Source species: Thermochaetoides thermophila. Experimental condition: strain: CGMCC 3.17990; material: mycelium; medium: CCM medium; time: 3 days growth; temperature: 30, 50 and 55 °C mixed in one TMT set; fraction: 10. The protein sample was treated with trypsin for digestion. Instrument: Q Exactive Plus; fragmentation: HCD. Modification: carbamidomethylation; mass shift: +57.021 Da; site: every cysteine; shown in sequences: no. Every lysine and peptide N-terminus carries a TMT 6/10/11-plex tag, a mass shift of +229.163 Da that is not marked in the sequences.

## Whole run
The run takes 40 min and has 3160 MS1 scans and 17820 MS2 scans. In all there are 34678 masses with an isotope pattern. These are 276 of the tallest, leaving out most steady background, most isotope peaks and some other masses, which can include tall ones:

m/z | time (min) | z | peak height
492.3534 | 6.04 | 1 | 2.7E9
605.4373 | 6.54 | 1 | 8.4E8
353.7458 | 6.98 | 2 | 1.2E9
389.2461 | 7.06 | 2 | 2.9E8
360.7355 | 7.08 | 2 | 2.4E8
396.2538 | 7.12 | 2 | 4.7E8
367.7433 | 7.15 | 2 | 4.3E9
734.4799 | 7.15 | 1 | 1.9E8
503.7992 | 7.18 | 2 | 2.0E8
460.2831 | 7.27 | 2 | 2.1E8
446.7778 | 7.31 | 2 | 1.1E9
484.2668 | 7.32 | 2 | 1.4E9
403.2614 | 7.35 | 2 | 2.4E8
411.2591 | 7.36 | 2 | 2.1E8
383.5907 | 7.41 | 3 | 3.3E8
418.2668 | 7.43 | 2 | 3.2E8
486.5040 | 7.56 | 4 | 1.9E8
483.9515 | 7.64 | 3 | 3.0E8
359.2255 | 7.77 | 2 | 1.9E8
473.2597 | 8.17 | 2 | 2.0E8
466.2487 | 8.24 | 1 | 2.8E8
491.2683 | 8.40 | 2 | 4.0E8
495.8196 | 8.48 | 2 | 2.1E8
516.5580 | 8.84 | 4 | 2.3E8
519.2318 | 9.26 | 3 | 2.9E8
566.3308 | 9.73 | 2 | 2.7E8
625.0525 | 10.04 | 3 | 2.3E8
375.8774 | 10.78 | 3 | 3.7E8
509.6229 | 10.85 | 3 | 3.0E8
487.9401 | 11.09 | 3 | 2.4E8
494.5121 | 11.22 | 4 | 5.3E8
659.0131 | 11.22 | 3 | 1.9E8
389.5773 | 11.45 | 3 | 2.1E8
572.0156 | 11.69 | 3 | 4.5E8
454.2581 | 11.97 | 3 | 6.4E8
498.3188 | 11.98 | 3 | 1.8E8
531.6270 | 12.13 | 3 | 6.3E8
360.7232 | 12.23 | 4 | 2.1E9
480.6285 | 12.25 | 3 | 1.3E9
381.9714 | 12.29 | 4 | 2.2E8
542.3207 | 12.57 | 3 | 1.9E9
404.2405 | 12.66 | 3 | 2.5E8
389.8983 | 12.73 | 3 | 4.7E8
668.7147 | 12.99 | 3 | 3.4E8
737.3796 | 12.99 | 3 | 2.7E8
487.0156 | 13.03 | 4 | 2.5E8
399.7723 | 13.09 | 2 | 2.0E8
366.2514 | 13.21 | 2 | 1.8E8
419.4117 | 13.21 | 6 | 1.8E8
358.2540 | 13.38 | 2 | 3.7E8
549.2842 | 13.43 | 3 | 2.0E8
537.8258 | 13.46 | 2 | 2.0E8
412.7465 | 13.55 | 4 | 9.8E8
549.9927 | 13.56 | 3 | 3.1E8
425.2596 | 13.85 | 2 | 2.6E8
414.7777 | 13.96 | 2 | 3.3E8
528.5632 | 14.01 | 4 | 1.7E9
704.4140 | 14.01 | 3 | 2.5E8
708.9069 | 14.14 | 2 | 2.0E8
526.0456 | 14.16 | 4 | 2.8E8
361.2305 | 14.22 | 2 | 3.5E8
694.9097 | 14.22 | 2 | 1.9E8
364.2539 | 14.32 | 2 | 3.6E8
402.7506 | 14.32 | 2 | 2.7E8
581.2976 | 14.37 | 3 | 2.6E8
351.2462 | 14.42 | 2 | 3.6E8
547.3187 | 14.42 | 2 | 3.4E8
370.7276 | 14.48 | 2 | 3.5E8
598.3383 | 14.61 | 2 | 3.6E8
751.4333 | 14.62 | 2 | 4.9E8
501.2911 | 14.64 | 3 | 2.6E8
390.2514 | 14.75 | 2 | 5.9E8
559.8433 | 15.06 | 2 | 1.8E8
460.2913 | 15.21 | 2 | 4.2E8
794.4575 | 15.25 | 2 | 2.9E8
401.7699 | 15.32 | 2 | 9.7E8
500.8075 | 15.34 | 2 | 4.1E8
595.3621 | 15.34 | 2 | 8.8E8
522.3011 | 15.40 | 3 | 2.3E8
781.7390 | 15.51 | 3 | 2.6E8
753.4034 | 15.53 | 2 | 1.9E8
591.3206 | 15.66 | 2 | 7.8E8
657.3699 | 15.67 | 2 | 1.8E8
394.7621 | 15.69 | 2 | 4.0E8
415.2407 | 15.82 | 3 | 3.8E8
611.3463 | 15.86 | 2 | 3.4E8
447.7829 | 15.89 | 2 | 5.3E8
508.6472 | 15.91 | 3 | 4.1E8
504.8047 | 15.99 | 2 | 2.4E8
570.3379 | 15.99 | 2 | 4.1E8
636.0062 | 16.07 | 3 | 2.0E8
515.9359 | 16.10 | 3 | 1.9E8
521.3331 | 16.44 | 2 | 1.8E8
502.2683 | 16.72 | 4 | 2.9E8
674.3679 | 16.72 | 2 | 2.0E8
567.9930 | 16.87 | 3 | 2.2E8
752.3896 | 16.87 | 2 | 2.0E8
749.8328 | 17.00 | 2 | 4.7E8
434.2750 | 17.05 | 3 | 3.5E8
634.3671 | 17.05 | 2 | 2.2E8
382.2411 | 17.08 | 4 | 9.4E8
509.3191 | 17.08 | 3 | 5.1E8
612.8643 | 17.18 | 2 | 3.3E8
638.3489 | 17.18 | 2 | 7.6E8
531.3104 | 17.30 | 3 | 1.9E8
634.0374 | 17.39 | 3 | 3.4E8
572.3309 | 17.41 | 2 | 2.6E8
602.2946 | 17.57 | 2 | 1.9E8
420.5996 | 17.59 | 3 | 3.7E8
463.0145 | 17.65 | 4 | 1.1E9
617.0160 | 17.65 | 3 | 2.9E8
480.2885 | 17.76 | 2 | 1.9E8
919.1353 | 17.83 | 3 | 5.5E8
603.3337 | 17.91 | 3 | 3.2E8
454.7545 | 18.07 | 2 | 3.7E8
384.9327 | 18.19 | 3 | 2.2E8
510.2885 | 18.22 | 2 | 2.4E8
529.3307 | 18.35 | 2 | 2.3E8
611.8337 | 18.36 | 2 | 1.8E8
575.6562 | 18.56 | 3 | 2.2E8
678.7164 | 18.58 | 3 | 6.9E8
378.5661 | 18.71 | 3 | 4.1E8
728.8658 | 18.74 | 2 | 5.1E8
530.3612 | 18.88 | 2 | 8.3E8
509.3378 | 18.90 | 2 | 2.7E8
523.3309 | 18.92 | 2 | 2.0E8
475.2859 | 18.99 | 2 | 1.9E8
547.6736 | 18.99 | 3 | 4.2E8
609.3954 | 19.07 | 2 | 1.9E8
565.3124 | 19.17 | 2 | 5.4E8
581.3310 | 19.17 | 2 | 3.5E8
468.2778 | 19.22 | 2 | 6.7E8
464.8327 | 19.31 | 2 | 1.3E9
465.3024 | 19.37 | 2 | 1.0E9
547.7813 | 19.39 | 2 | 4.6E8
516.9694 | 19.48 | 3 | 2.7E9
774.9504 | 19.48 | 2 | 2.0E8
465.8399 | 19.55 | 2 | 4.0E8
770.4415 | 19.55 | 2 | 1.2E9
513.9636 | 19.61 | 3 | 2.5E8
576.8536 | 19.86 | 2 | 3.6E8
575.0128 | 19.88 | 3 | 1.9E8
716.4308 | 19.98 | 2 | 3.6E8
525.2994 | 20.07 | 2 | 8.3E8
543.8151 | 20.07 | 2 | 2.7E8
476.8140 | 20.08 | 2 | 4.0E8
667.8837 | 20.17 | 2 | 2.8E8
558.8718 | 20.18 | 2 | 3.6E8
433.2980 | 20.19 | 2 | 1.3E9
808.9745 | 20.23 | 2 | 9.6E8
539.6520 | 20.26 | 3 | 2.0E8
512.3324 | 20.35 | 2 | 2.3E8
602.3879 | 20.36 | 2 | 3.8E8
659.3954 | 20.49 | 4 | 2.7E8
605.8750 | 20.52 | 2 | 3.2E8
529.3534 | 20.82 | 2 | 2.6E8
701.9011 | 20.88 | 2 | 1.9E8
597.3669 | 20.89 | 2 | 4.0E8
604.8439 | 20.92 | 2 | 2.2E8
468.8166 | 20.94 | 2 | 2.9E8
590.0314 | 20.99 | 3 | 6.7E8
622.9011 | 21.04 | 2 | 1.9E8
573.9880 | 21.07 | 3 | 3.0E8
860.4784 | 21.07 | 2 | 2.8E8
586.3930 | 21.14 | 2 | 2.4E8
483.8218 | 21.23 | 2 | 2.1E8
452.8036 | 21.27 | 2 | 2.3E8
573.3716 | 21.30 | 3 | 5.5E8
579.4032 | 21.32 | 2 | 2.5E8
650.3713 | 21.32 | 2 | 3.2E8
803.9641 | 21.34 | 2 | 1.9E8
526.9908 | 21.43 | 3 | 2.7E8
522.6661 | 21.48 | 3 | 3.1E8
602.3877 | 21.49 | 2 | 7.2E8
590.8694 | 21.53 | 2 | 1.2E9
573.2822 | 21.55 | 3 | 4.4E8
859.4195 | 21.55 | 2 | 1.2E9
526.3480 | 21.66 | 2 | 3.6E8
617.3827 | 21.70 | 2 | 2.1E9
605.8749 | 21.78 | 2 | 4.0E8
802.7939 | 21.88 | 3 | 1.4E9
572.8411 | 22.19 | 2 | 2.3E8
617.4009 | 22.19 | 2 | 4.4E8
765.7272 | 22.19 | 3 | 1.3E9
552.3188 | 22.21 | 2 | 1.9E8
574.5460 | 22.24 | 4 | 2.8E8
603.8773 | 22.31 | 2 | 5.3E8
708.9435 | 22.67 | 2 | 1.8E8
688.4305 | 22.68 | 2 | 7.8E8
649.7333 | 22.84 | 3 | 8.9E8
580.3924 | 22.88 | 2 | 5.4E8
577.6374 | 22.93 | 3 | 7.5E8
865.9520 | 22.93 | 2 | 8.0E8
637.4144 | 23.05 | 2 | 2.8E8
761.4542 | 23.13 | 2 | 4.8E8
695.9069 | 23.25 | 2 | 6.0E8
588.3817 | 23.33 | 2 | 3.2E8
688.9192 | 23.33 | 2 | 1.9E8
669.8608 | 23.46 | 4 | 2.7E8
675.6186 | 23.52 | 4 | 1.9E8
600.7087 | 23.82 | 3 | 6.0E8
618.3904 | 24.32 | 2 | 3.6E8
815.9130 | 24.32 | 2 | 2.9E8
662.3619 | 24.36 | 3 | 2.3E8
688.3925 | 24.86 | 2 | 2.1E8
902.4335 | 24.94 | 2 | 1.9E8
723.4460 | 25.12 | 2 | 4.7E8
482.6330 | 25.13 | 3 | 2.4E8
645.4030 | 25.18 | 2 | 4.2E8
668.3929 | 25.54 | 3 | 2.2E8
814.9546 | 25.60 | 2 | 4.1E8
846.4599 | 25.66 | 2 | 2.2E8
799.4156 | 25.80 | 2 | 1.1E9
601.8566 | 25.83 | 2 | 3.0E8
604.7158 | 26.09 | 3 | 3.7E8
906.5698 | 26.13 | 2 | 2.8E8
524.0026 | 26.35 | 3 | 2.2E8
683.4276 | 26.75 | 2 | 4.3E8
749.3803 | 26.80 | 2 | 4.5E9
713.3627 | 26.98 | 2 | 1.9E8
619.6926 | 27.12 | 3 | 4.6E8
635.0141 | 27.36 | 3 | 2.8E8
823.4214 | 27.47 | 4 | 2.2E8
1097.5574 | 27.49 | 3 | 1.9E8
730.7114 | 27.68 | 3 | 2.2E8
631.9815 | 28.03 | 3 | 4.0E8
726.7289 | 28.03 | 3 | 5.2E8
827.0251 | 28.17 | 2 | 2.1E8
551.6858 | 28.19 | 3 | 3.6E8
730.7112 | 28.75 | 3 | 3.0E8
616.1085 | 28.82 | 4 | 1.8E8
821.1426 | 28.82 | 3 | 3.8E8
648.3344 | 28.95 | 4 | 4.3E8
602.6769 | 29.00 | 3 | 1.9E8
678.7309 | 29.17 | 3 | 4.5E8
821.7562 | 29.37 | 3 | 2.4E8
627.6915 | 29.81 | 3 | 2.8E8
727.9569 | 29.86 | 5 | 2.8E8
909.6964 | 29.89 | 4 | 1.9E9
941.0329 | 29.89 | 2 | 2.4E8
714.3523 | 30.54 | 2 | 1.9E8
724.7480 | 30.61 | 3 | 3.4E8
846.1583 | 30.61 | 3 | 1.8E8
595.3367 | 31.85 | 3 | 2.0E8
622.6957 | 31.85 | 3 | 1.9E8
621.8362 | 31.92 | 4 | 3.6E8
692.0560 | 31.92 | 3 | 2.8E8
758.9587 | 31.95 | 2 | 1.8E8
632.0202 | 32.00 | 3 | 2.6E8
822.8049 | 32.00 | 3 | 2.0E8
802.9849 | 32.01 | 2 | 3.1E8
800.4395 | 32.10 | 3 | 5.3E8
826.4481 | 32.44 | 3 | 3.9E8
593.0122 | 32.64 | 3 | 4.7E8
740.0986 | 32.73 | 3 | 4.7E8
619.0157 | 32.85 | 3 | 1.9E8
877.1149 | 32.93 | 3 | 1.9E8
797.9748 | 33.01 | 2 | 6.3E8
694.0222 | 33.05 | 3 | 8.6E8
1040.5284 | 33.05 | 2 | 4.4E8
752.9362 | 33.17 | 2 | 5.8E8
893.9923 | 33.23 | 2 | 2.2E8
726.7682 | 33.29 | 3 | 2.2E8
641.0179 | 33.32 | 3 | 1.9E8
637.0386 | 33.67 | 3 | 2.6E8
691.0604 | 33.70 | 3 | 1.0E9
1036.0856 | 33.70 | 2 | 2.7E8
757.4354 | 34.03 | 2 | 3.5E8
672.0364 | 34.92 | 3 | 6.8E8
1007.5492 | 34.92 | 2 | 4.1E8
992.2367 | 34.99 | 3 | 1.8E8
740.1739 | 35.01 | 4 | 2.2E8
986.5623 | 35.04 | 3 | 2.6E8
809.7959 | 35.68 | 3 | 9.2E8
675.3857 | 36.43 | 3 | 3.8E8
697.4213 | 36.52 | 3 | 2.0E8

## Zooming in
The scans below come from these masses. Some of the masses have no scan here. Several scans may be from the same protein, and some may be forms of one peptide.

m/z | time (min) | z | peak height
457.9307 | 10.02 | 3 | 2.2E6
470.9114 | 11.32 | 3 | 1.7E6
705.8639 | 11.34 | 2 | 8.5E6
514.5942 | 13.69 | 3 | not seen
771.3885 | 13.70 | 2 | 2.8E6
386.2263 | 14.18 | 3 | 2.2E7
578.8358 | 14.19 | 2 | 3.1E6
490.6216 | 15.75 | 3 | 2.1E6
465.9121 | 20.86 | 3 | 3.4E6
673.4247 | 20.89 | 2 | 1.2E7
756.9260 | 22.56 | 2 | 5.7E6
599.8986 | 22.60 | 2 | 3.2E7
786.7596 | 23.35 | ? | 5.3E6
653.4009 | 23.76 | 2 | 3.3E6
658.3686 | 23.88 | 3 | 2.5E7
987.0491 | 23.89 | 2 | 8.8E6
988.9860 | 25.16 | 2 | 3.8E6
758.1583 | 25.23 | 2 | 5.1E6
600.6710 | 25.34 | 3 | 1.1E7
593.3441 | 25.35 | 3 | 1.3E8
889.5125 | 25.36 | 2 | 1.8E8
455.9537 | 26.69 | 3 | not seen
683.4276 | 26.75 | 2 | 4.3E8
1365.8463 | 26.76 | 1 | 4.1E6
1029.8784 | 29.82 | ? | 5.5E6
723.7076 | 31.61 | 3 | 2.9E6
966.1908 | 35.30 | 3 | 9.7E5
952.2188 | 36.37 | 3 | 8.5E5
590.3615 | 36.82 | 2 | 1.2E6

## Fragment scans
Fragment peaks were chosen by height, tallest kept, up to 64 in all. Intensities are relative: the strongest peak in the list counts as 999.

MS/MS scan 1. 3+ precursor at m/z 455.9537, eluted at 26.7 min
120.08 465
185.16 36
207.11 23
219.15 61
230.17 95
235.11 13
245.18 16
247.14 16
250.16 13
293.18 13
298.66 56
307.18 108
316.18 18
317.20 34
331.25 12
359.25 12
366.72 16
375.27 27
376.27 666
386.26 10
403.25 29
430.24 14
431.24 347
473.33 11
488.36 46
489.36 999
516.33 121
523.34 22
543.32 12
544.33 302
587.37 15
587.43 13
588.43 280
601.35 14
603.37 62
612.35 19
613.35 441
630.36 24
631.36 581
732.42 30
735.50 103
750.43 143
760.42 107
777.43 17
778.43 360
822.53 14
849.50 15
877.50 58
Peaks accounted for:
ion	m/z
y1+ +K	376.27
y2+ +L	489.36
y2++	245.18
y3+ +V	588.43
y4+ +F	735.50
y5+ +S	822.53
b1+ +S	317.20
b2+ +N	431.24
b3+ +L	544.33
b4+ +S	631.36
b5+ +F	778.43
b6+ +V	877.50
y1-NH3+	359.25
b4-H2O+	613.35
b5-H2O+	760.42
a2+	403.25
a3+	516.33
a4+	603.37
a5+	750.43
a6+	849.50
int(SF-CO)	207.11
int(FV-CO)	219.15
int(SF)	235.11
int(FV)	247.14
imm(F)	120.08
tag ion	230.17
Match: SNLSFVLK - very strong
From: L-arabinitol 4-dehydrogenase (CTHT_0073860, G0SHY8, Chaetomium thermophilum)

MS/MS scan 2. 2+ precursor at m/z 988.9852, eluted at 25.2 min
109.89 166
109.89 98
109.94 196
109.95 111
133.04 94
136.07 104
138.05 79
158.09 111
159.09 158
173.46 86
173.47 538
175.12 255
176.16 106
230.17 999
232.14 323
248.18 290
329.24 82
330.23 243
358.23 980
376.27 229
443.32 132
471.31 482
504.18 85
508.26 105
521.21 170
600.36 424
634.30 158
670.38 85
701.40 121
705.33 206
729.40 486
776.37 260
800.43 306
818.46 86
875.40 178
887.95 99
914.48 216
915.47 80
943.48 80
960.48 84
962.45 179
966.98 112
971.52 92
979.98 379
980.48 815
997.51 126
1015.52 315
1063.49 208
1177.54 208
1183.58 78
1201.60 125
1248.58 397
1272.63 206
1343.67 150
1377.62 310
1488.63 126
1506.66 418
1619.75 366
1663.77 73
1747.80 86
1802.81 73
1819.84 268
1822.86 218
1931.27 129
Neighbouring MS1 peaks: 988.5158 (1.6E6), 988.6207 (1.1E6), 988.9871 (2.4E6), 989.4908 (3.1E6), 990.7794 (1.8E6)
Peaks accounted for:
ion	m/z
y1+ +R	175.12
y2+ +G	232.14
y4+ +CE	521.21
y5+ +L	634.30
y6+ +A	705.33
y7+ +A	776.37
y8+ +W	962.45
y9+ +T	1063.49
y10+ +N	1177.54
y11+ +A	1248.58
y12+ +E	1377.62
y13+ +E	1506.66
y14+ +I	1619.75
b1+ +Q	358.23
b2+ +I	471.31
b3+ +E	600.36
b4+ +E	729.40
b5+ +A	800.43
b6+ +N	914.48
b7+ +T	1015.52
b8+ +W	1201.60
b9+ +A	1272.63
b10+ +A	1343.67
y1-NH3+	158.09
y4-NH3+	504.18
y13-H2O+	1488.63
b7-H2O+	997.51
b8-H2O+	1183.58
a1+	330.23
a2+	443.32
a4+	701.40
p-H2O++	979.98
p-NH3++	980.48
imm(C(cam))	133.04
imm(W)	159.09
tag ion	230.17
Match: QIEEANTWAALCEGR - very strong
From: SWI5-dependent HO expression protein 3 (CTHT_0073240, G0SHS9, Chaetomium thermophilum)

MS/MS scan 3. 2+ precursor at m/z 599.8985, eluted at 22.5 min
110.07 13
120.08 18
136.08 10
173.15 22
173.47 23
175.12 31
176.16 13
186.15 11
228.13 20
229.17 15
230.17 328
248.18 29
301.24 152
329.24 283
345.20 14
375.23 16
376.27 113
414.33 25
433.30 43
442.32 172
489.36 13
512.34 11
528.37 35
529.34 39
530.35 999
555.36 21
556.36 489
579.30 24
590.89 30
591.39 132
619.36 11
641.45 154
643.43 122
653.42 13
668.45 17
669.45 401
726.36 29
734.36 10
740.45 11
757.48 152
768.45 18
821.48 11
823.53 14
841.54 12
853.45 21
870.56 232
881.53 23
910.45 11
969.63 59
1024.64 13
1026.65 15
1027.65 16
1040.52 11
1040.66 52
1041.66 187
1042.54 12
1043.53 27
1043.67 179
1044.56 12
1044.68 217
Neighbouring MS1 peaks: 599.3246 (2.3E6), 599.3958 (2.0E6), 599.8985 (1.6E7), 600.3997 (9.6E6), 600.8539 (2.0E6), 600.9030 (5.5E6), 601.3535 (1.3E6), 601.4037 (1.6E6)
Peaks accounted for:
ion	m/z
y1+ +K	376.27
y2+ +G	433.30
y3+ +P	530.35
y4+ +I	643.43
y5+ +N	757.48
y6+ +L	870.56
b1+ +V	329.24
b2+ +L	442.32
b3+ +N	556.36
b4+ +I	669.45
b6+ +PG	823.53
y3-H2O+	512.34
y5-NH3+	740.45
a1+	301.24
a2+	414.33
a3+	528.37
a4+	641.45
p-H2O++	590.89
p-NH3++	591.39
int(LN)	228.13
tag ion	230.17
Match: VLNIPGK - very strong
From: Fimbrin (CTHT_0045270, G0S9B9, Chaetomium thermophilum)

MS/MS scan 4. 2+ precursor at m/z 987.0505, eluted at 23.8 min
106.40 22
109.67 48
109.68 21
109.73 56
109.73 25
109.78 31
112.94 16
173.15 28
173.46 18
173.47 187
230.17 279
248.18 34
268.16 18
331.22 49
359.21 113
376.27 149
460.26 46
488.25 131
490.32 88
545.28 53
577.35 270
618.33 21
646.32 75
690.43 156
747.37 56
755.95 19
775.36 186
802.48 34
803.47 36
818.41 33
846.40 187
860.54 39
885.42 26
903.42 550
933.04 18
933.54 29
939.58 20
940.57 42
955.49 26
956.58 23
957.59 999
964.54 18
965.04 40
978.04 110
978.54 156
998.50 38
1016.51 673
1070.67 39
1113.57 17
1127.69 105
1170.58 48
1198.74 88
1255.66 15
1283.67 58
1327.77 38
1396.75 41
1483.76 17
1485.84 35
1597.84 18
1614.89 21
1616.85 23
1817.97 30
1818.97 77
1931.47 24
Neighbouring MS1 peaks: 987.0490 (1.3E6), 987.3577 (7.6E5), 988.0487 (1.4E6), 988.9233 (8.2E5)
Peaks accounted for:
ion	m/z
y1+ +K	376.27
y2+ +N	490.32
y3+ +S	577.35
y4+ +I	690.43
y6+ +GI	860.54
y7+ +P	957.59
y8+ +I	1070.67
y9+ +G	1127.69
y10+ +A	1198.74
y11+ +E	1327.77
y13+ +GT	1485.84
y14+ +E	1614.89
b1+ +E	359.21
b2+ +E	488.25
b3+ +G	545.28
b4+ +T	646.32
b5+ +E	775.36
b6+ +A	846.40
b7+ +G	903.42
b8+ +I	1016.51
b9+ +P	1113.57
b10+ +G	1170.58
b11+ +I	1283.67
b12+ +I	1396.75
y7-H2O+	939.58
y7-NH3+	940.57
b7-H2O+	885.42
b8-H2O+	998.50
a1+	331.22
a2+	460.26
a4+	618.33
a5+	747.37
a6+	818.41
p-H2O++	978.04
p-NH3++	978.54
int(GIP)	268.16
tag ion	230.17
Match: EEGTEAGIPGIISNK - very strong
From: nitric oxide dioxygenase (CTHT_0019520, G0S336, Chaetomium thermophilum)

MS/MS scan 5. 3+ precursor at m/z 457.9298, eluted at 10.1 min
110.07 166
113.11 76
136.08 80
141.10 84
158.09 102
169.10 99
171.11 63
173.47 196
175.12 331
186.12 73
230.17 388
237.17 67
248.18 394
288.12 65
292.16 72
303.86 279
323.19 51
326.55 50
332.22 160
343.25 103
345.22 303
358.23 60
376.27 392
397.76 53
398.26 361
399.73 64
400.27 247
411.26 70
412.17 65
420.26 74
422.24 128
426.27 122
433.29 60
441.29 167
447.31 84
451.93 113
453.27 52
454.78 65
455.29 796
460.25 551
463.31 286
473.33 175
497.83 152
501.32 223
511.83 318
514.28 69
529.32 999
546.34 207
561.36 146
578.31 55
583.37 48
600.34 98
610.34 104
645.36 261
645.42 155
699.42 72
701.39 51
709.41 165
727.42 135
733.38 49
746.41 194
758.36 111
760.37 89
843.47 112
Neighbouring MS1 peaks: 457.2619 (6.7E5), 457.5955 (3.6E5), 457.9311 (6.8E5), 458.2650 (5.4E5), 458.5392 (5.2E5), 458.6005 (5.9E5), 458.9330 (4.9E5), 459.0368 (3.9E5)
Peaks accounted for: -
Match: no confident match

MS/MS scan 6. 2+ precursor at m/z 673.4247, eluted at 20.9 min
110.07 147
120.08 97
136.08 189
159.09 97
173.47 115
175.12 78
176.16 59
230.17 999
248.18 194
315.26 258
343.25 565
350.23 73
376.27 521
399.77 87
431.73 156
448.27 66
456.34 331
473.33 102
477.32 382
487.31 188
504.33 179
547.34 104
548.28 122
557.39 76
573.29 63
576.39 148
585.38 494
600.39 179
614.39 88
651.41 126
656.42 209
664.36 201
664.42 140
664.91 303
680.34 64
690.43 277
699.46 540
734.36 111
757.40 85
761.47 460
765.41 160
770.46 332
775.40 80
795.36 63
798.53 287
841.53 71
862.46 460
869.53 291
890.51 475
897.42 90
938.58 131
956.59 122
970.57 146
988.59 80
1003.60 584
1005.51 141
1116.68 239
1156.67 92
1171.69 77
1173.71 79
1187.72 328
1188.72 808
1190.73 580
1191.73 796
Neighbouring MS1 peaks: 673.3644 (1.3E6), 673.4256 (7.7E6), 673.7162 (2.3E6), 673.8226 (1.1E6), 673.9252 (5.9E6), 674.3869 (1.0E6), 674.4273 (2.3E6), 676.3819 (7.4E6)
Peaks accounted for:
ion	m/z
y1+ +K	376.27
y2+ +T	477.32
y3+ +V	576.39
y4+ +N	690.43
y5+ +A	761.47
y6+ +E	890.51
y7+ +L	1003.60
b1+ +L	343.25
b2+ +L	456.34
b3+ +E	585.38
b4+ +A	656.42
b5+ +N	770.46
b6+ +V	869.53
b7+ +T	970.57
a1+	315.26
a3+	557.39
a6+	841.53
p-H2O++	664.42
p-NH3++	664.91
tag ion	230.17
Match: LLEANVTK - very strong
From: SWI5-dependent HO expression protein 3 (CTHT_0073240, G0SHS9, Chaetomium thermophilum)

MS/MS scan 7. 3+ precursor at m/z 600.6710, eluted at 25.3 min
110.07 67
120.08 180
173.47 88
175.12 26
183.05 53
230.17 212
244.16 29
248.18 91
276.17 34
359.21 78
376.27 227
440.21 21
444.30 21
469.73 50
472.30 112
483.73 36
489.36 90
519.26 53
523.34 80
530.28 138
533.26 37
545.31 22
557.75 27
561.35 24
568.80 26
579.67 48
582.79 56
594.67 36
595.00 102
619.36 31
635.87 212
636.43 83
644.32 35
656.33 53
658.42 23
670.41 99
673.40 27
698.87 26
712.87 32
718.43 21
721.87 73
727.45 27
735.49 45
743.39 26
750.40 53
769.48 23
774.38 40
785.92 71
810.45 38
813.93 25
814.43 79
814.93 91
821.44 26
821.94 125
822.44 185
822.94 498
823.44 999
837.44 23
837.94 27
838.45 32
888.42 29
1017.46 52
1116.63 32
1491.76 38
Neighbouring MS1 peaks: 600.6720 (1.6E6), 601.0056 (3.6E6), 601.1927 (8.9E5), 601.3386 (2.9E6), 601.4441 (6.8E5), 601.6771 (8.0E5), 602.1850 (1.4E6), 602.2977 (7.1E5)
Peaks accounted for: -
Match: unknown

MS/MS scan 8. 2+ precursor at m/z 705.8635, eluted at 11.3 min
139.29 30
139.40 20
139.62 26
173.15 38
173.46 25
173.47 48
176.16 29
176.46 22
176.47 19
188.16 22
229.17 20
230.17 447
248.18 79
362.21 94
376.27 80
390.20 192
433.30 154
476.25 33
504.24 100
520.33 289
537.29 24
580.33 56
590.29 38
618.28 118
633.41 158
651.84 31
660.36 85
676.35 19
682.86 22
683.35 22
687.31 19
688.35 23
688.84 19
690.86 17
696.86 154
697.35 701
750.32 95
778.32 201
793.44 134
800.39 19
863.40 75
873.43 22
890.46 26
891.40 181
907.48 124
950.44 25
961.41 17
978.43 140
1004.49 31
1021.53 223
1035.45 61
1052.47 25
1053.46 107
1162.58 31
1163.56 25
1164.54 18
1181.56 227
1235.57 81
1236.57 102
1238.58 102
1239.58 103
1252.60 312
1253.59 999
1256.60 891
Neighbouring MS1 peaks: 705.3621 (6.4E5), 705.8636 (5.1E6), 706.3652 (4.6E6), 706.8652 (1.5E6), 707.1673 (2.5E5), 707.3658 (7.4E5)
Peaks accounted for:
ion	m/z
y1+ +K	376.27
y2+ +G	433.30
y3+ +S	520.33
y4+ +L	633.41
y5+ +C	793.44
y6+ +N	907.48
y7+ +N	1021.53
b1+ +C	390.20
b2+ +N	504.24
b3+ +N	618.28
b4+ +C	778.32
b5+ +L	891.40
b6+ +S	978.43
b7+ +G	1035.45
y6-NH3+	890.46
y7-NH3+	1004.49
b6-NH3+	961.41
a1+	362.21
a2+	476.25
a3+	590.29
a4+	750.32
a5+	863.40
a6+	950.44
p-H2O++	696.86
p-NH3++	697.35
tag ion	230.17
Match: CNNCLSGK - very strong
From: L-arabinitol 4-dehydrogenase (CTHT_0073860, G0SHY8, Chaetomium thermophilum)

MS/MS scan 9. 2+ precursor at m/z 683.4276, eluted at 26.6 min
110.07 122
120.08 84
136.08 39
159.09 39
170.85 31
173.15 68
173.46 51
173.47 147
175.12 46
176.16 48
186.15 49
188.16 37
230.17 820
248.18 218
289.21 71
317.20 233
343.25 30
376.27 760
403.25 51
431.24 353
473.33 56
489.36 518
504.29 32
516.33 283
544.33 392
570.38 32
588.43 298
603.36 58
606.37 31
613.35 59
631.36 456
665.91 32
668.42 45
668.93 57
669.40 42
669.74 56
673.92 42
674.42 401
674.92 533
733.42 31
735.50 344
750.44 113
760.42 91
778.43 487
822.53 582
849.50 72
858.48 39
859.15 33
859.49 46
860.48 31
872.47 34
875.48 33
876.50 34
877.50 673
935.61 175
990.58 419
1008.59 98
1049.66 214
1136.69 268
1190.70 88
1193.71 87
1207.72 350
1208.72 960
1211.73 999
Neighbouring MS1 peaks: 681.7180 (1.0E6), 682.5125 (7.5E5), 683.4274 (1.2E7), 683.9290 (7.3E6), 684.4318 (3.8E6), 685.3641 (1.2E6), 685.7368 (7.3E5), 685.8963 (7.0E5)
Same neutral mass as scan 1, at another charge and at about the same time. Recurring here: scan 1's b4+, b5+, b6+, y1+, y2+, y3+, y4+ and y5+.
Peaks accounted for:
ion	m/z
y1+ +K	376.27
y2+ +L	489.36
y3+ +V	588.43
y4+ +F	735.50
y5+ +S	822.53
y6+ +L	935.61
y7+ +N	1049.66
b1+ +S	317.20
b2+ +N	431.24
b3+ +L	544.33
b4+ +S	631.36
b5+ +F	778.43
b6+ +V	877.50
b7+ +L	990.58
b4-H2O+	613.35
b5-H2O+	760.42
b6-H2O+	859.49
b6-NH3+	860.48
a1+	289.21
a2+	403.25
a3+	516.33
a4+	603.36
a5+	750.44
a6+	849.50
p-H2O++	674.42
p-NH3++	674.92
imm(F)	120.08
tag ion	230.17
Match: SNLSFVLK - very strong
From: L-arabinitol 4-dehydrogenase (CTHT_0073860, G0SHY8, Chaetomium thermophilum)

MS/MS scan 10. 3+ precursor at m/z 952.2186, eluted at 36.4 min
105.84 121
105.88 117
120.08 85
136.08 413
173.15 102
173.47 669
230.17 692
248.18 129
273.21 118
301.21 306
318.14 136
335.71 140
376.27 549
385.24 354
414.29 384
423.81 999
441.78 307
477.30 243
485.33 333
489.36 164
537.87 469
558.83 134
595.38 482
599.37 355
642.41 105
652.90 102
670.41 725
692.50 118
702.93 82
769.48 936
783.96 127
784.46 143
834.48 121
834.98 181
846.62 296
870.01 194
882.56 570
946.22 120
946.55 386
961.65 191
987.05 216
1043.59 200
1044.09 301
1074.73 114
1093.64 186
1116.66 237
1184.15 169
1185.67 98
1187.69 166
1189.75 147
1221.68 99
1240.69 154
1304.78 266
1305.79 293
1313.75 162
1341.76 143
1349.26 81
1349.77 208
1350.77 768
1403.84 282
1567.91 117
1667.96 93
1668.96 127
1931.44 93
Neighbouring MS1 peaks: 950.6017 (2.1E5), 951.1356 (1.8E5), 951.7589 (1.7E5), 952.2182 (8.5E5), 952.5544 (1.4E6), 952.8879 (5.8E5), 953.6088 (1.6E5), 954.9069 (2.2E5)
Peaks accounted for:
ion	m/z
y1+ +K	376.27
y2+ +L	489.36
y3+ +K	846.62
y3++	423.81
y4+ +D	961.65
y5+ +L	1074.73
y5++	537.87
y6+ +D	1189.75
y6++	595.38
y7+ +D	1304.78
y7++	652.90
y8+ +V	1403.84
y9++ +Y	783.96
y10+ +T	1667.96
y10++	834.48
y11++ +A	870.01
y13++ +AY	987.05
y14++ +L	1043.59
y17++ +NAV	1185.67
b1+ +A	301.21
b2+ +L	414.29
b3+ +A	485.33
b4+ +N	599.37
b5+ +A	670.41
b6+ +V	769.48
b7+ +L	882.56
b9+ +AY	1116.66
b10+ +A	1187.69
a1+	273.21
a5+	642.41
p-H2O+++	946.22
p-NH3+++	946.55
imm(Y)	136.08
tag ion	230.17
y9++ iso1	784.46
y10++ iso1	834.98
y14++ iso1	1044.09
y7+ iso1	1305.79
y10+ iso1	1668.96
Match: ALANAVLAYATYVDDLDKLK - very strong
From: nitric oxide dioxygenase (CTHT_0019520, G0S336, Chaetomium thermophilum)

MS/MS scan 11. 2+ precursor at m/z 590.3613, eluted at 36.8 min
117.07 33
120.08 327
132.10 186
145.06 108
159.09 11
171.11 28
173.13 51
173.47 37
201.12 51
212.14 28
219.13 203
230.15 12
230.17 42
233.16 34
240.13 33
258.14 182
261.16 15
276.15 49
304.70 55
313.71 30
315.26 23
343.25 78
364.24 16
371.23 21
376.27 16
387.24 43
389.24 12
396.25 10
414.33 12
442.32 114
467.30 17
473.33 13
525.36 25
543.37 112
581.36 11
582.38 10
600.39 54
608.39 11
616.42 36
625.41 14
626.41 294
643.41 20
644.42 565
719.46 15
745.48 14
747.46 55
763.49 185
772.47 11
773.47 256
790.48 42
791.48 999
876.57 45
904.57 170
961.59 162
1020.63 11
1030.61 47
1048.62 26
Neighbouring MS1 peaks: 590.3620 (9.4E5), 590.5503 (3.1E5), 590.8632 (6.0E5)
Peaks accounted for:
ion	m/z
y1+ +L	132.10
y2+ +S	219.13
y3+ +G	276.15
y4+ +I	389.24
b1+ +L	343.25
b2+ +V	442.32
b3+ +T	543.37
b4+ +T	644.42
b5+ +F	791.48
b6+ +I	904.57
b7+ +G	961.59
b8+ +S	1048.62
y2-H2O+	201.12
y3-H2O+	258.14
y4-H2O+	371.23
b3-H2O+	525.36
b4-H2O+	626.41
b5-H2O+	773.47
b8-H2O+	1030.61
a1+	315.26
a2+	414.33
a4+	616.42
a5+	763.49
a6+	876.57
a8+	1020.63
p-H2O++	581.36
int(GS-CO)	117.07
int(GS)	145.06
int(IG)	171.11
int(FI-CO)	233.16
int(FI)	261.16
imm(F)	120.08
tag ion	230.17
Match: LVTTFIGSL - very strong
From: Fimbrin (CTHT_0045270, G0S9B9, Chaetomium thermophilum)

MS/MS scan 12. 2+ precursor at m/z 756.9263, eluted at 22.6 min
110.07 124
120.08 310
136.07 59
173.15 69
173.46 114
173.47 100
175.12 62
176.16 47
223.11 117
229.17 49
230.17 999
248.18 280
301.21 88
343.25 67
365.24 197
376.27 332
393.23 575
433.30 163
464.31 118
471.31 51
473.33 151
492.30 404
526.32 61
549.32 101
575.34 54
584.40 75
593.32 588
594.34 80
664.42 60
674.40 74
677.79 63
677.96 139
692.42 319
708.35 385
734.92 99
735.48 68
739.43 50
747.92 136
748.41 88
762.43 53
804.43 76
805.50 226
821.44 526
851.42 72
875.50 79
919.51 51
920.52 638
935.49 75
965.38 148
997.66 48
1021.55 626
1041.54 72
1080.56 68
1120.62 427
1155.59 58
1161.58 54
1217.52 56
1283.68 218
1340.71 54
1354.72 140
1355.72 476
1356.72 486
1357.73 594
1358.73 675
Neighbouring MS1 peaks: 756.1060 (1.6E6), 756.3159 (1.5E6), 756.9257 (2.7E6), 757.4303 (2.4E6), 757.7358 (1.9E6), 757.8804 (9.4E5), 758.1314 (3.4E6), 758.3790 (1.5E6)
Peaks accounted for:
ion	m/z
y1+ +K	376.27
y2+ +G	433.30
y3+ +C	593.32
y4+ +D	708.35
y5+ +L	821.44
y7+ +TV	1021.55
y8+ +V	1120.62
b1+ +Y	393.23
b2+ +V	492.30
b4+ +TV	692.42
b5+ +L	805.50
b6+ +D	920.52
b7+ +C	1080.56
b3-H2O+	575.34
b4-H2O+	674.40
a1+	365.24
a2+	464.31
a4+	664.42
p-H2O++	747.92
p-NH3++	748.41
imm(Y)	136.07
tag ion	230.17
Match: YVTVLDCGK - very strong
From: Uncharacterized protein (CTHT_0012200, G0S135, Chaetomium thermophilum)

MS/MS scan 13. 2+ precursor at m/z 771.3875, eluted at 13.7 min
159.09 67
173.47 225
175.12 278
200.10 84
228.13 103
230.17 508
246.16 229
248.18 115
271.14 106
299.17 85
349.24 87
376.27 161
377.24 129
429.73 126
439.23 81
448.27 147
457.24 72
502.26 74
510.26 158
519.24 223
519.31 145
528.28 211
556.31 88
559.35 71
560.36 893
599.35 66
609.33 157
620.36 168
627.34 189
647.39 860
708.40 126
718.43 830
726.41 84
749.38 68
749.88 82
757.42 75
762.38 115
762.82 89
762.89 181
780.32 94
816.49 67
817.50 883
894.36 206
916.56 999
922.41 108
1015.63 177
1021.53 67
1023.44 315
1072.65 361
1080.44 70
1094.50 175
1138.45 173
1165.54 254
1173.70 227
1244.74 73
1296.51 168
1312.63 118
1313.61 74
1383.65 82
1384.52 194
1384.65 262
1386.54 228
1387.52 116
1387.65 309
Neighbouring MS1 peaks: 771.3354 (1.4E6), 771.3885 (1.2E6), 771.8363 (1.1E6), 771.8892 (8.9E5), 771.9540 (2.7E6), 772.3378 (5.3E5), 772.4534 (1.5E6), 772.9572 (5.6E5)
Peaks accounted for:
ion	m/z
y1+ +R	175.12
y7+	922.41
y9+ +AT	1094.50
y10+ +A	1165.54
b1+ +F	377.24
b2+ +A	448.27
b3+ +A	519.31
b4+ +T	620.36
b5+ +H	757.42
b6++ +T	429.73
b7+ +Y	1021.53
b7-H2O++	502.26
a1+	349.24
p-H2O++	762.38
tag ion	230.17
p-H2O++ iso1	762.89
Match: FAATHTYMSQR - very strong
From: L-arabinitol 4-dehydrogenase (CTHT_0073860, G0SHY8, Chaetomium thermophilum)

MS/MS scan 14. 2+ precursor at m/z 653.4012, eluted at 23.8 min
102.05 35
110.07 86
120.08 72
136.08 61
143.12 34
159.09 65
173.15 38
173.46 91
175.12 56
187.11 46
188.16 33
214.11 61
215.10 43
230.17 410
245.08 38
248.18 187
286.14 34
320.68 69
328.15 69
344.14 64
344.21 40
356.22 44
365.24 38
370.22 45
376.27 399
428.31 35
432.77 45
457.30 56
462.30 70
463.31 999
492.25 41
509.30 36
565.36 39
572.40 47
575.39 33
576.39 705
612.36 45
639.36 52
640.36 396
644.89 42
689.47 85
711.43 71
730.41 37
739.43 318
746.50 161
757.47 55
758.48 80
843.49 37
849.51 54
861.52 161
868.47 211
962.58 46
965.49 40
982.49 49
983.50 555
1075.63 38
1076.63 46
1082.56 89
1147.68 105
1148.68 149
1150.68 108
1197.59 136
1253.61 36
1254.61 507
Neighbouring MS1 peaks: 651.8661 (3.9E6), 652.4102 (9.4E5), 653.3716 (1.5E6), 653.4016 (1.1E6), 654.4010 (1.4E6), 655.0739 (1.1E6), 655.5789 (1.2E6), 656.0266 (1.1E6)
Peaks accounted for:
ion	m/z
y1+ +K	376.27
y2+ +S	463.31
y3+ +L	576.39
y4+ +L	689.47
y5+ +C	849.51
y6+ +L	962.58
b1+ +N	344.21
b2+ +L	457.30
b4+ +CL	730.41
b5+ +L	843.49
p-NH3++	644.89
tag ion	230.17
Match: NLCLLSK - very strong
From: Histone acetyltransferase ESA1 (CTHT_0039230, G0S3X6, Chaetomium thermophilum)

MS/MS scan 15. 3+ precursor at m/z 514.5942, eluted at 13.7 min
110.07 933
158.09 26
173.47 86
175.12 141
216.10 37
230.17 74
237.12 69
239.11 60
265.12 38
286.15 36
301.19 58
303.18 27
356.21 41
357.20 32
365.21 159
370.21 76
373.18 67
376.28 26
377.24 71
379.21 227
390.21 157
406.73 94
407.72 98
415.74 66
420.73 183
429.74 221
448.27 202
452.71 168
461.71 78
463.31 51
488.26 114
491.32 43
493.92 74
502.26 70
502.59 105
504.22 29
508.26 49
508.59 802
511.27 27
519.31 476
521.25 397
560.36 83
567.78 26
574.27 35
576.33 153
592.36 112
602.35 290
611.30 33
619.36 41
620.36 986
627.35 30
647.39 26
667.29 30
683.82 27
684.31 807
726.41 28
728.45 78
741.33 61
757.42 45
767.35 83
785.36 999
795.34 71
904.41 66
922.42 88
The same neutral mass as scan 13, in a different charge state and at about the same time. Shared peaks include scan 13's b1+, b2+, b3+, b4+, b5+, b6++, y1+ and y7+.
Peaks accounted for:
ion	m/z
y1+ +R	175.12
y2+ +Q	303.18
y3+ +S	390.21
y4+ +M	521.25
y5+ +Y	684.31
y6+ +T	785.36
y7+ +H	922.42
y7++	461.71
b1+ +F	377.24
b2+ +A	448.27
b3+ +A	519.31
b4+ +T	620.36
b5+ +H	757.42
b5++	379.21
b6++ +T	429.74
b7++ +Y	511.27
y1-NH3+	158.09
y2-NH3+	286.15
y3-NH3+	373.18
y4-NH3+	504.22
y5-NH3+	667.29
y6-H2O+	767.35
y7-H2O+	904.41
y7-H2O++	452.71
y10-H2O++	574.27
b4-H2O+	602.35
b5-H2O++	370.21
b6-H2O++	420.73
b7-H2O++	502.26
b8-H2O++	567.78
b9-H2O++	611.30
a3+	491.32
a4+	592.36
p-H2O+++	508.59
int(SQ)	216.10
int(TY-CO)	237.12
int(TH)	239.11
int(TY)	265.12
imm(H)	110.07
tag ion	230.17
Match: FAATHTYMSQR - very strong
From: L-arabinitol 4-dehydrogenase (CTHT_0073860, G0SHY8, Chaetomium thermophilum)

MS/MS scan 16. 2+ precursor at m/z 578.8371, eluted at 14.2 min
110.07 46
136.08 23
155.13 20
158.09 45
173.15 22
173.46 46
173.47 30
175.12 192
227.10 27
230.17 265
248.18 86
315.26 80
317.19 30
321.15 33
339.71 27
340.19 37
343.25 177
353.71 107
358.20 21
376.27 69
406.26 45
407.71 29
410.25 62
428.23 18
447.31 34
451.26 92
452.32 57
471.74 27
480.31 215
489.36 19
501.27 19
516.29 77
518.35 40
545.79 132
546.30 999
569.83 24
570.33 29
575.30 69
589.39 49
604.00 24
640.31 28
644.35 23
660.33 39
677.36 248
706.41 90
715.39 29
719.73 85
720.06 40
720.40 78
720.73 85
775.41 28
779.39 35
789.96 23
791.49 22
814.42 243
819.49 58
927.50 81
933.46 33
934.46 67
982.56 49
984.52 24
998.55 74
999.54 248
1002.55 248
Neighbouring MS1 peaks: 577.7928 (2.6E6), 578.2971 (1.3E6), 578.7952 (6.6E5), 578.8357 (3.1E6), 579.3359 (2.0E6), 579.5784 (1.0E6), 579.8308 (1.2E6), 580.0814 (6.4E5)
Peaks accounted for:
ion	m/z
y1+ +R	175.12
y3+ +LY	451.26
y5+ +PE	677.36
y6+ +H	814.42
y6++	407.71
b1+ +L	343.25
b2+ +H	480.31
b4+ +PE	706.41
b4++	353.71
b5+ +L	819.49
b5++	410.25
b6+ +Y	982.56
y1-NH3+	158.09
y2-NH3+	321.15
y5-NH3+	660.33
a1+	315.26
a2+	452.32
p-H2O++	569.83
p-NH3++	570.33
int(PEL)	340.19
imm(H)	110.07
imm(Y)	136.08
tag ion	230.17
Match: LHPELYR - strong
From: Fimbrin (CTHT_0045270, G0S9B9, Chaetomium thermophilum)

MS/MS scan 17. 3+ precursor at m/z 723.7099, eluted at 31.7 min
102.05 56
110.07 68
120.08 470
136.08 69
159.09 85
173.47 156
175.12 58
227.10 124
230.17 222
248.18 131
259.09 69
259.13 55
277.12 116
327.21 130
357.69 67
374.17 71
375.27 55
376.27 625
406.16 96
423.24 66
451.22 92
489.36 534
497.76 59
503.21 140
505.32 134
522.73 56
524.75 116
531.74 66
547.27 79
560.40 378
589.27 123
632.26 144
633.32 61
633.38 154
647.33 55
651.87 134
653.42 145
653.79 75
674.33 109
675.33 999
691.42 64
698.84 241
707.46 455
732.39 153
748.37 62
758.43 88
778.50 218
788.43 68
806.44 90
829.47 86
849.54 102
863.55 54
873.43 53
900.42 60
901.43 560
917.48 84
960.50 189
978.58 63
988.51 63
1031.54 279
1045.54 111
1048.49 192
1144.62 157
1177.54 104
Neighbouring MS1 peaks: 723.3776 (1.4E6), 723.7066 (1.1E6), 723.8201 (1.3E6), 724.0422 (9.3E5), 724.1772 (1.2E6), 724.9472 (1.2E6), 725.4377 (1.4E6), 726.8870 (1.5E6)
Peaks accounted for:
ion	m/z
y1+ +K	376.27
y2+ +E	505.32
y3+ +Q	633.38
b4+	788.43
b5+ +E	917.48
b6+ +A	988.51
b7+ +G	1045.54
y5-H2O+	829.47
imm(E)	102.05
imm(F)	120.08
imm(W)	159.09
tag ion	230.17
Match: QWMIEAGFEDVQEK as its M+1 isotope - very strong
From: Methyltransferase-like protein (CTHT_0072320, G0SFW0, Chaetomium thermophilum)

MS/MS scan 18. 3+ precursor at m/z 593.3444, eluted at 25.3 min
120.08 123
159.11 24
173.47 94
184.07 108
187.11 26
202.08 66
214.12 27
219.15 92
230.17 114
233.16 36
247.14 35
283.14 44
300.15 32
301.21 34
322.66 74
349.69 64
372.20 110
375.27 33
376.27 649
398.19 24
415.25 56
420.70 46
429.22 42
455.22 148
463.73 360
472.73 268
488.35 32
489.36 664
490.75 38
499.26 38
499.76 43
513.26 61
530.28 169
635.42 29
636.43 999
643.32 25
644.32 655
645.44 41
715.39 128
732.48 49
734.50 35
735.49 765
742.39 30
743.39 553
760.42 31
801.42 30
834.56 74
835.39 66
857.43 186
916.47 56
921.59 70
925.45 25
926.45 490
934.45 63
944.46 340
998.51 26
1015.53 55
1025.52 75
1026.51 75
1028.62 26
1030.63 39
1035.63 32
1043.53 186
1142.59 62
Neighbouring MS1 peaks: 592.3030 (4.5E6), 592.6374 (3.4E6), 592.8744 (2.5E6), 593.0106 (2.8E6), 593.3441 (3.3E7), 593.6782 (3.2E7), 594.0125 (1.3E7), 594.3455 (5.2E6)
Peaks accounted for:
ion	m/z
y1+ +K	376.27
y2+ +L	489.36
y3+ +F	636.43
y4+ +V	735.49
y5+ +V	834.56
y6+ +S	921.59
y7+ +N	1035.63
b1+ +A	301.21
b2+ +N	415.25
b3+ +D	530.28
b4+ +N	644.32
b5+ +V	743.39
b6+ +N	857.43
b7+ +S	944.46
b8+ +V	1043.53
b9+ +V	1142.59
b7-H2O+	926.45
b8-H2O+	1025.52
b8-NH3+	1026.51
a5+	715.39
a7+	916.47
a8+	1015.53
int(SV-CO)	159.11
int(NS-H2O)	184.07
int(SV)	187.11
int(NS)	202.08
int(NV)	214.12
int(VF-CO)	219.15
int(VF)	247.14
imm(F)	120.08
tag ion	230.17
Match: ANDNVNSVVFLK - very strong
From: nitric oxide dioxygenase (CTHT_0019520, G0S336, Chaetomium thermophilum)

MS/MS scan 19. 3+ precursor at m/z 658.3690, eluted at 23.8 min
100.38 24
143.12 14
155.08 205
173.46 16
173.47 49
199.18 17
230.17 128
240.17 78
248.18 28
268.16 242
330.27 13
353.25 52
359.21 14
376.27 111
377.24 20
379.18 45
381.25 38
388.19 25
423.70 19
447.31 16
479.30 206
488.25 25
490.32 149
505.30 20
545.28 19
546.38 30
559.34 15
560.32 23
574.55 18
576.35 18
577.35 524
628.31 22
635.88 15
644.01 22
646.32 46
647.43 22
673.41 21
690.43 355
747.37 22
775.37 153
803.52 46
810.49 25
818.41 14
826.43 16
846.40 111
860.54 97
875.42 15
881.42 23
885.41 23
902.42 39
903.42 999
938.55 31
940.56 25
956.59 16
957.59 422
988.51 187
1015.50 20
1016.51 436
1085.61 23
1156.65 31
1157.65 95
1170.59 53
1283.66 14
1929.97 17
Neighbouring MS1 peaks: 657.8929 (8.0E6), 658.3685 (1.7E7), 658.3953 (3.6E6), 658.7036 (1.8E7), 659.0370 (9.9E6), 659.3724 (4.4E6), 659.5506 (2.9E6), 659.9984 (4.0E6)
Same neutral mass as scan 4, in a different charge state and at about the same time. Recurring here: that scan's b10+, b11+, y1+, y2+, y3+, y4+, y6+ and y7+.
Peaks accounted for:
ion	m/z
y1+ +K	376.27
y2+ +N	490.32
y3+ +S	577.35
y4+ +I	690.43
y5+ +I	803.52
y6+ +G	860.54
y7+ +P	957.59
y7++	479.30
b1+ +E	359.21
b2+ +E	488.25
b3+ +G	545.28
b4+ +T	646.32
b5+ +E	775.37
b6+ +A	846.40
b7+ +G	903.42
b8+ +I	1016.51
b10+ +PG	1170.59
b11+ +I	1283.66
y3-H2O+	559.34
y3-NH3+	560.32
y4-NH3+	673.41
y7-NH3+	940.56
b4-H2O+	628.31
b7-H2O+	885.41
a5+	747.37
a6+	818.41
a7+	875.42
a8+	988.51
int(PG)	155.08
int(GIP)	268.16
int(IPGI)	381.25
tag ion	230.17
Match: EEGTEAGIPGIISNK - very strong
From: nitric oxide dioxygenase (CTHT_0019520, G0S336, Chaetomium thermophilum)
Likely interfering peptide: FGAYTGLK (2+), giving b3+ 505.30, y3+ 546.38, y4+ 647.43, y5+ 810.49, b6+ 826.43, y7+ 938.55

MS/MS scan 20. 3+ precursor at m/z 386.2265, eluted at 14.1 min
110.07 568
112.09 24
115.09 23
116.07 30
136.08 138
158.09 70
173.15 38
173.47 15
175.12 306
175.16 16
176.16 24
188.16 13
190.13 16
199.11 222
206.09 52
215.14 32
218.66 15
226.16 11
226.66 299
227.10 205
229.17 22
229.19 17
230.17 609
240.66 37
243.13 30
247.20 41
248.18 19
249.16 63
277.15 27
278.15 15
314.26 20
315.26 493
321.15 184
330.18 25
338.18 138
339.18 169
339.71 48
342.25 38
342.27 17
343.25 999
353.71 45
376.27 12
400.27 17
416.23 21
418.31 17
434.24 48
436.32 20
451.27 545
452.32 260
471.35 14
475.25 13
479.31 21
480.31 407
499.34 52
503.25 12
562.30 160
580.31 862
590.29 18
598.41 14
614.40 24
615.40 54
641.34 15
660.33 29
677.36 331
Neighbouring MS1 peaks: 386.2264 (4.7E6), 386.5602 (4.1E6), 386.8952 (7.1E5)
The same neutral mass as scan 16, at another charge and at about the same time. The peaks in common include that scan's b1+, b2+, b4++, y1+, y3+ and y5+.
Peaks accounted for:
ion	m/z
y1+ +R	175.12
y2+ +Y	338.18
y3+ +L	451.27
y4+ +E	580.31
y5+ +P	677.36
y5++	339.18
b1+ +L	343.25
b2+ +H	480.31
b2++	240.66
b4++ +PE	353.71
y1-NH3+	158.09
y2-NH3+	321.15
y3-NH3+	434.24
y4-H2O+	562.30
y5-NH3+	660.33
y5-H2O++	330.18
a1+	315.26
a2+	452.32
int(PE-CO)	199.11
int(EL-CO)	215.14
int(PE)	227.10
int(EL)	243.13
int(LY-CO)	249.16
int(LY)	277.15
int(PELY)	503.25
imm(H)	110.07
imm(R-NH3)	112.09
imm(Y)	136.08
tag ion	230.17
Match: LHPELYR - very strong
From: Fimbrin (CTHT_0045270, G0S9B9, Chaetomium thermophilum)

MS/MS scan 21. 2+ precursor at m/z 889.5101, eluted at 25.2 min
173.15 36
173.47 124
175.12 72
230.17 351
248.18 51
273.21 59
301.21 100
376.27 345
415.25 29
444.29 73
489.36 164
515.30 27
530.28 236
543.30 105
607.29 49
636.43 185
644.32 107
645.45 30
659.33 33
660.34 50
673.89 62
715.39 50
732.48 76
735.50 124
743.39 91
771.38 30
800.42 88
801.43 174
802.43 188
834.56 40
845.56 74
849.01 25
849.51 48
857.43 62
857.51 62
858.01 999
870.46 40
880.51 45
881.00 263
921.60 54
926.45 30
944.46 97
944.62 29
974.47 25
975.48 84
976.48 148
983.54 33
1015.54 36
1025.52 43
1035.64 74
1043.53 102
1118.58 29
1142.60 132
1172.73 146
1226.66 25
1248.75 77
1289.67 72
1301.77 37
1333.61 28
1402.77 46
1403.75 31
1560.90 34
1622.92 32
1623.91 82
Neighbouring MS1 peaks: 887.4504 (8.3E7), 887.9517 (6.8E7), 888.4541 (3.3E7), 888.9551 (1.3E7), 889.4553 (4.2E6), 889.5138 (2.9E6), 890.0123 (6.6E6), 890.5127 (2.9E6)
The same neutral mass as scan 18, in a different charge state and at about the same time. Recurring here: scan 18's b9+, y1+, y2+, y3+, y4+, y5+, y6+ and y7+.
Peaks accounted for:
ion	m/z
y1+ +K	376.27
y2+ +L	489.36
y3+ +F	636.43
y4+ +V	735.50
y5+ +V	834.56
y6+ +S	921.60
y7+ +N	1035.64
y9+ +NV	1248.75
b1+ +A	301.21
b2+ +N	415.25
b3+ +D	530.28
b4+ +N	644.32
b5+ +V	743.39
b6+ +N	857.43
b7+ +S	944.46
b8+ +V	1043.53
b9+ +V	1142.60
b10+ +F	1289.67
b7-H2O+	926.45
b8-H2O+	1025.52
a1+	273.21
a5+	715.39
a8+	1015.54
p-H2O++	880.51
p-NH3++	881.00
tag ion	230.17
Match: ANDNVNSVVFLK - very strong
From: nitric oxide dioxygenase (CTHT_0019520, G0S336, Chaetomium thermophilum)

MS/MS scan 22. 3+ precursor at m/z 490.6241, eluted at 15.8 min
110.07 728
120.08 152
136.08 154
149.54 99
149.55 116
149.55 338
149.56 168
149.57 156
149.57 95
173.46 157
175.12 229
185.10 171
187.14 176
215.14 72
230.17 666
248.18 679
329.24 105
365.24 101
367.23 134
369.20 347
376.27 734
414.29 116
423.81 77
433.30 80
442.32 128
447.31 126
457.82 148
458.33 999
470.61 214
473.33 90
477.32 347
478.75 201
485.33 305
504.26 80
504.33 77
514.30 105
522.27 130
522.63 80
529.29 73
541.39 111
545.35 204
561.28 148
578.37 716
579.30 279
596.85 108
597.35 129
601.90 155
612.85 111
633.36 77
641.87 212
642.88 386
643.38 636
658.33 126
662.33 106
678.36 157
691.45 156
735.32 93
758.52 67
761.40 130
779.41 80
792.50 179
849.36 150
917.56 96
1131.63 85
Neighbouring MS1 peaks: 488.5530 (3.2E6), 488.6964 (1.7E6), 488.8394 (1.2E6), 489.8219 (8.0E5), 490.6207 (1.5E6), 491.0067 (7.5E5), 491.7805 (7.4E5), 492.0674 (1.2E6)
Peaks accounted for:
ion	m/z
y1+ +K	376.27
y2+ +T	477.32
y3+ +T	578.37
y4+ +I	691.45
y5+ +T	792.50
b2+ +EY	522.27
b3+ +G	579.30
b4+ +V	678.36
b5+ +T	779.41
b2-H2O+	504.26
b3-H2O+	561.28
b5-H2O+	761.40
imm(Y)	136.08
tag ion	230.17
Match: EYGVTITTK - very strong
From: nitric oxide dioxygenase (CTHT_0019520, G0S336, Chaetomium thermophilum)

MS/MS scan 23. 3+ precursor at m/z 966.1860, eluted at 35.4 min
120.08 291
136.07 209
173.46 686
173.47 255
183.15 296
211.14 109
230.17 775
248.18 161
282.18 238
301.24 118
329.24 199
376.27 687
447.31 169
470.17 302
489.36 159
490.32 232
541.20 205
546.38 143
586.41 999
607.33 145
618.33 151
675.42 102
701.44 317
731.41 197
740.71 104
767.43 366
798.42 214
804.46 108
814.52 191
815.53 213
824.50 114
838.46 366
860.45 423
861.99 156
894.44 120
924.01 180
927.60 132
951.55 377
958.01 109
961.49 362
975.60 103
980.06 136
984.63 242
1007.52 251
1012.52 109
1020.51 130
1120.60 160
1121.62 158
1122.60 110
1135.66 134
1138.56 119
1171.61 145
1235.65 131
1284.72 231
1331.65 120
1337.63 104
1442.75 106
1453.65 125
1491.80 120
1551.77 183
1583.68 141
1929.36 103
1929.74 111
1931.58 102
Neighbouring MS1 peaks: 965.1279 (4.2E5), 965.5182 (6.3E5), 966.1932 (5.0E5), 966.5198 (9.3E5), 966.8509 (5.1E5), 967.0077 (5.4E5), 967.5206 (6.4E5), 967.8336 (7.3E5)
Peaks accounted for:
ion	m/z
y1+ +K	376.27
y2+ +N	490.32
y4+ +NY	767.43
y5+ +A	838.46
y6+ +L	951.55
y8+ +AI	1135.66
b4+	618.33
b5+ +I	731.41
b6+ +E	860.45
b7+ +F	1007.52
b8+ +I	1120.60
b12+	1551.77
int(PIA)	282.18
imm(F)	120.08
imm(Y)	136.07
tag ion	230.17
Match: ETSAIEFINTTDPIAILANYNK - strong
From: Uncharacterized protein (CTHT_0065960, G0SGD8, Chaetomium thermophilum)

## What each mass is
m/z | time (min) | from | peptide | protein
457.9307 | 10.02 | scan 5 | no label | -
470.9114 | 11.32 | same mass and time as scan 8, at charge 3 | CNNCLSGK | L-arabinitol 4-dehydrogenase (G0SHY8)
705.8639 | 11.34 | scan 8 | CNNCLSGK | L-arabinitol 4-dehydrogenase (G0SHY8)
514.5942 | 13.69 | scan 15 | FAATHTYMSQR | L-arabinitol 4-dehydrogenase (G0SHY8)
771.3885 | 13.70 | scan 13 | FAATHTYMSQR | L-arabinitol 4-dehydrogenase (G0SHY8)
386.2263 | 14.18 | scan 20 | LHPELYR | Fimbrin (G0S9B9)
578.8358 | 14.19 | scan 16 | LHPELYR | Fimbrin (G0S9B9)
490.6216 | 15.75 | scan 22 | EYGVTITTK | nitric oxide dioxygenase (G0S336)
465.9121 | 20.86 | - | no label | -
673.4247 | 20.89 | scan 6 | LLEANVTK | SWI5-dependent HO expression protein 3 (G0SHS9)
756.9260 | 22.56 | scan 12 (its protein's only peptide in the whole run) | YVTVLDCGK | Uncharacterized protein (G0S135) (rests on one peptide)
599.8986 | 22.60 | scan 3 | VLNIPGK | Fimbrin (G0S9B9)
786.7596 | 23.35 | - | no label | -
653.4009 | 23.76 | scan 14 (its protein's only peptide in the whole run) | NLCLLSK | Histone acetyltransferase ESA1 (G0S3X6) (rests on one peptide)
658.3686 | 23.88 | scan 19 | EEGTEAGIPGIISNK | nitric oxide dioxygenase (G0S336)
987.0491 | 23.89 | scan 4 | EEGTEAGIPGIISNK | nitric oxide dioxygenase (G0S336)
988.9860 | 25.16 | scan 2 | QIEEANTWAALCEGR | SWI5-dependent HO expression protein 3 (G0SHS9)
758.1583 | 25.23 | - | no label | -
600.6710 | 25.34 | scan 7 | no label | -
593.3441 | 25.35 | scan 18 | ANDNVNSVVFLK | nitric oxide dioxygenase (G0S336)
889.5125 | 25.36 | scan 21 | ANDNVNSVVFLK | nitric oxide dioxygenase (G0S336)
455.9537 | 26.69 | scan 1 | SNLSFVLK | L-arabinitol 4-dehydrogenase (G0SHY8)
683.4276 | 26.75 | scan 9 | SNLSFVLK | L-arabinitol 4-dehydrogenase (G0SHY8)
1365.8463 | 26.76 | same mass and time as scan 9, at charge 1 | SNLSFVLK | L-arabinitol 4-dehydrogenase (G0SHY8)
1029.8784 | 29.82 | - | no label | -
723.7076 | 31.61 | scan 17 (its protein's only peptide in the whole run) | QWMIEAGFEDVQEK as its M+1 isotope | Methyltransferase-like protein (G0SFW0) (rests on one peptide)
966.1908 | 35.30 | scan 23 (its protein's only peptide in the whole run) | ETSAIEFINTTDPIAILANYNK | Uncharacterized protein (G0SGD8) (rests on one peptide)
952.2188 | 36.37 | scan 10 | ALANAVLAYATYVDDLDKLK | nitric oxide dioxygenase (G0S336)
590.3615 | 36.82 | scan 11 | LVTTFIGSL | Fimbrin (G0S9B9)

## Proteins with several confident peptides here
- Scans 1, 8, 9, 13 and 15: 3 peptides of L-arabinitol 4-dehydrogenase (CTHT_0073860, G0SHY8, Chaetomium thermophilum). These scans cover residues 6-13, 102-109 and 215-225 of its 383 residues.
- Scans 2 and 6: 2 peptides of SWI5-dependent HO expression protein 3 (CTHT_0073240, G0SHS9, Chaetomium thermophilum). These scans cover residues 346-353 and 401-415 of its 536 residues.
- Scans 3, 11, 16 and 20: 3 peptides of Fimbrin (CTHT_0045270, G0S9B9, Chaetomium thermophilum). These scans cover residues 198-204, 268-274 and 633-641 of its 651 residues.
- Scans 4, 10, 18, 19, 21 and 22: 4 peptides of nitric oxide dioxygenase (CTHT_0019520, G0S336, Chaetomium thermophilum). These scans cover residues 22-30, 59-78, 230-244 and 332-343 of its 421 residues.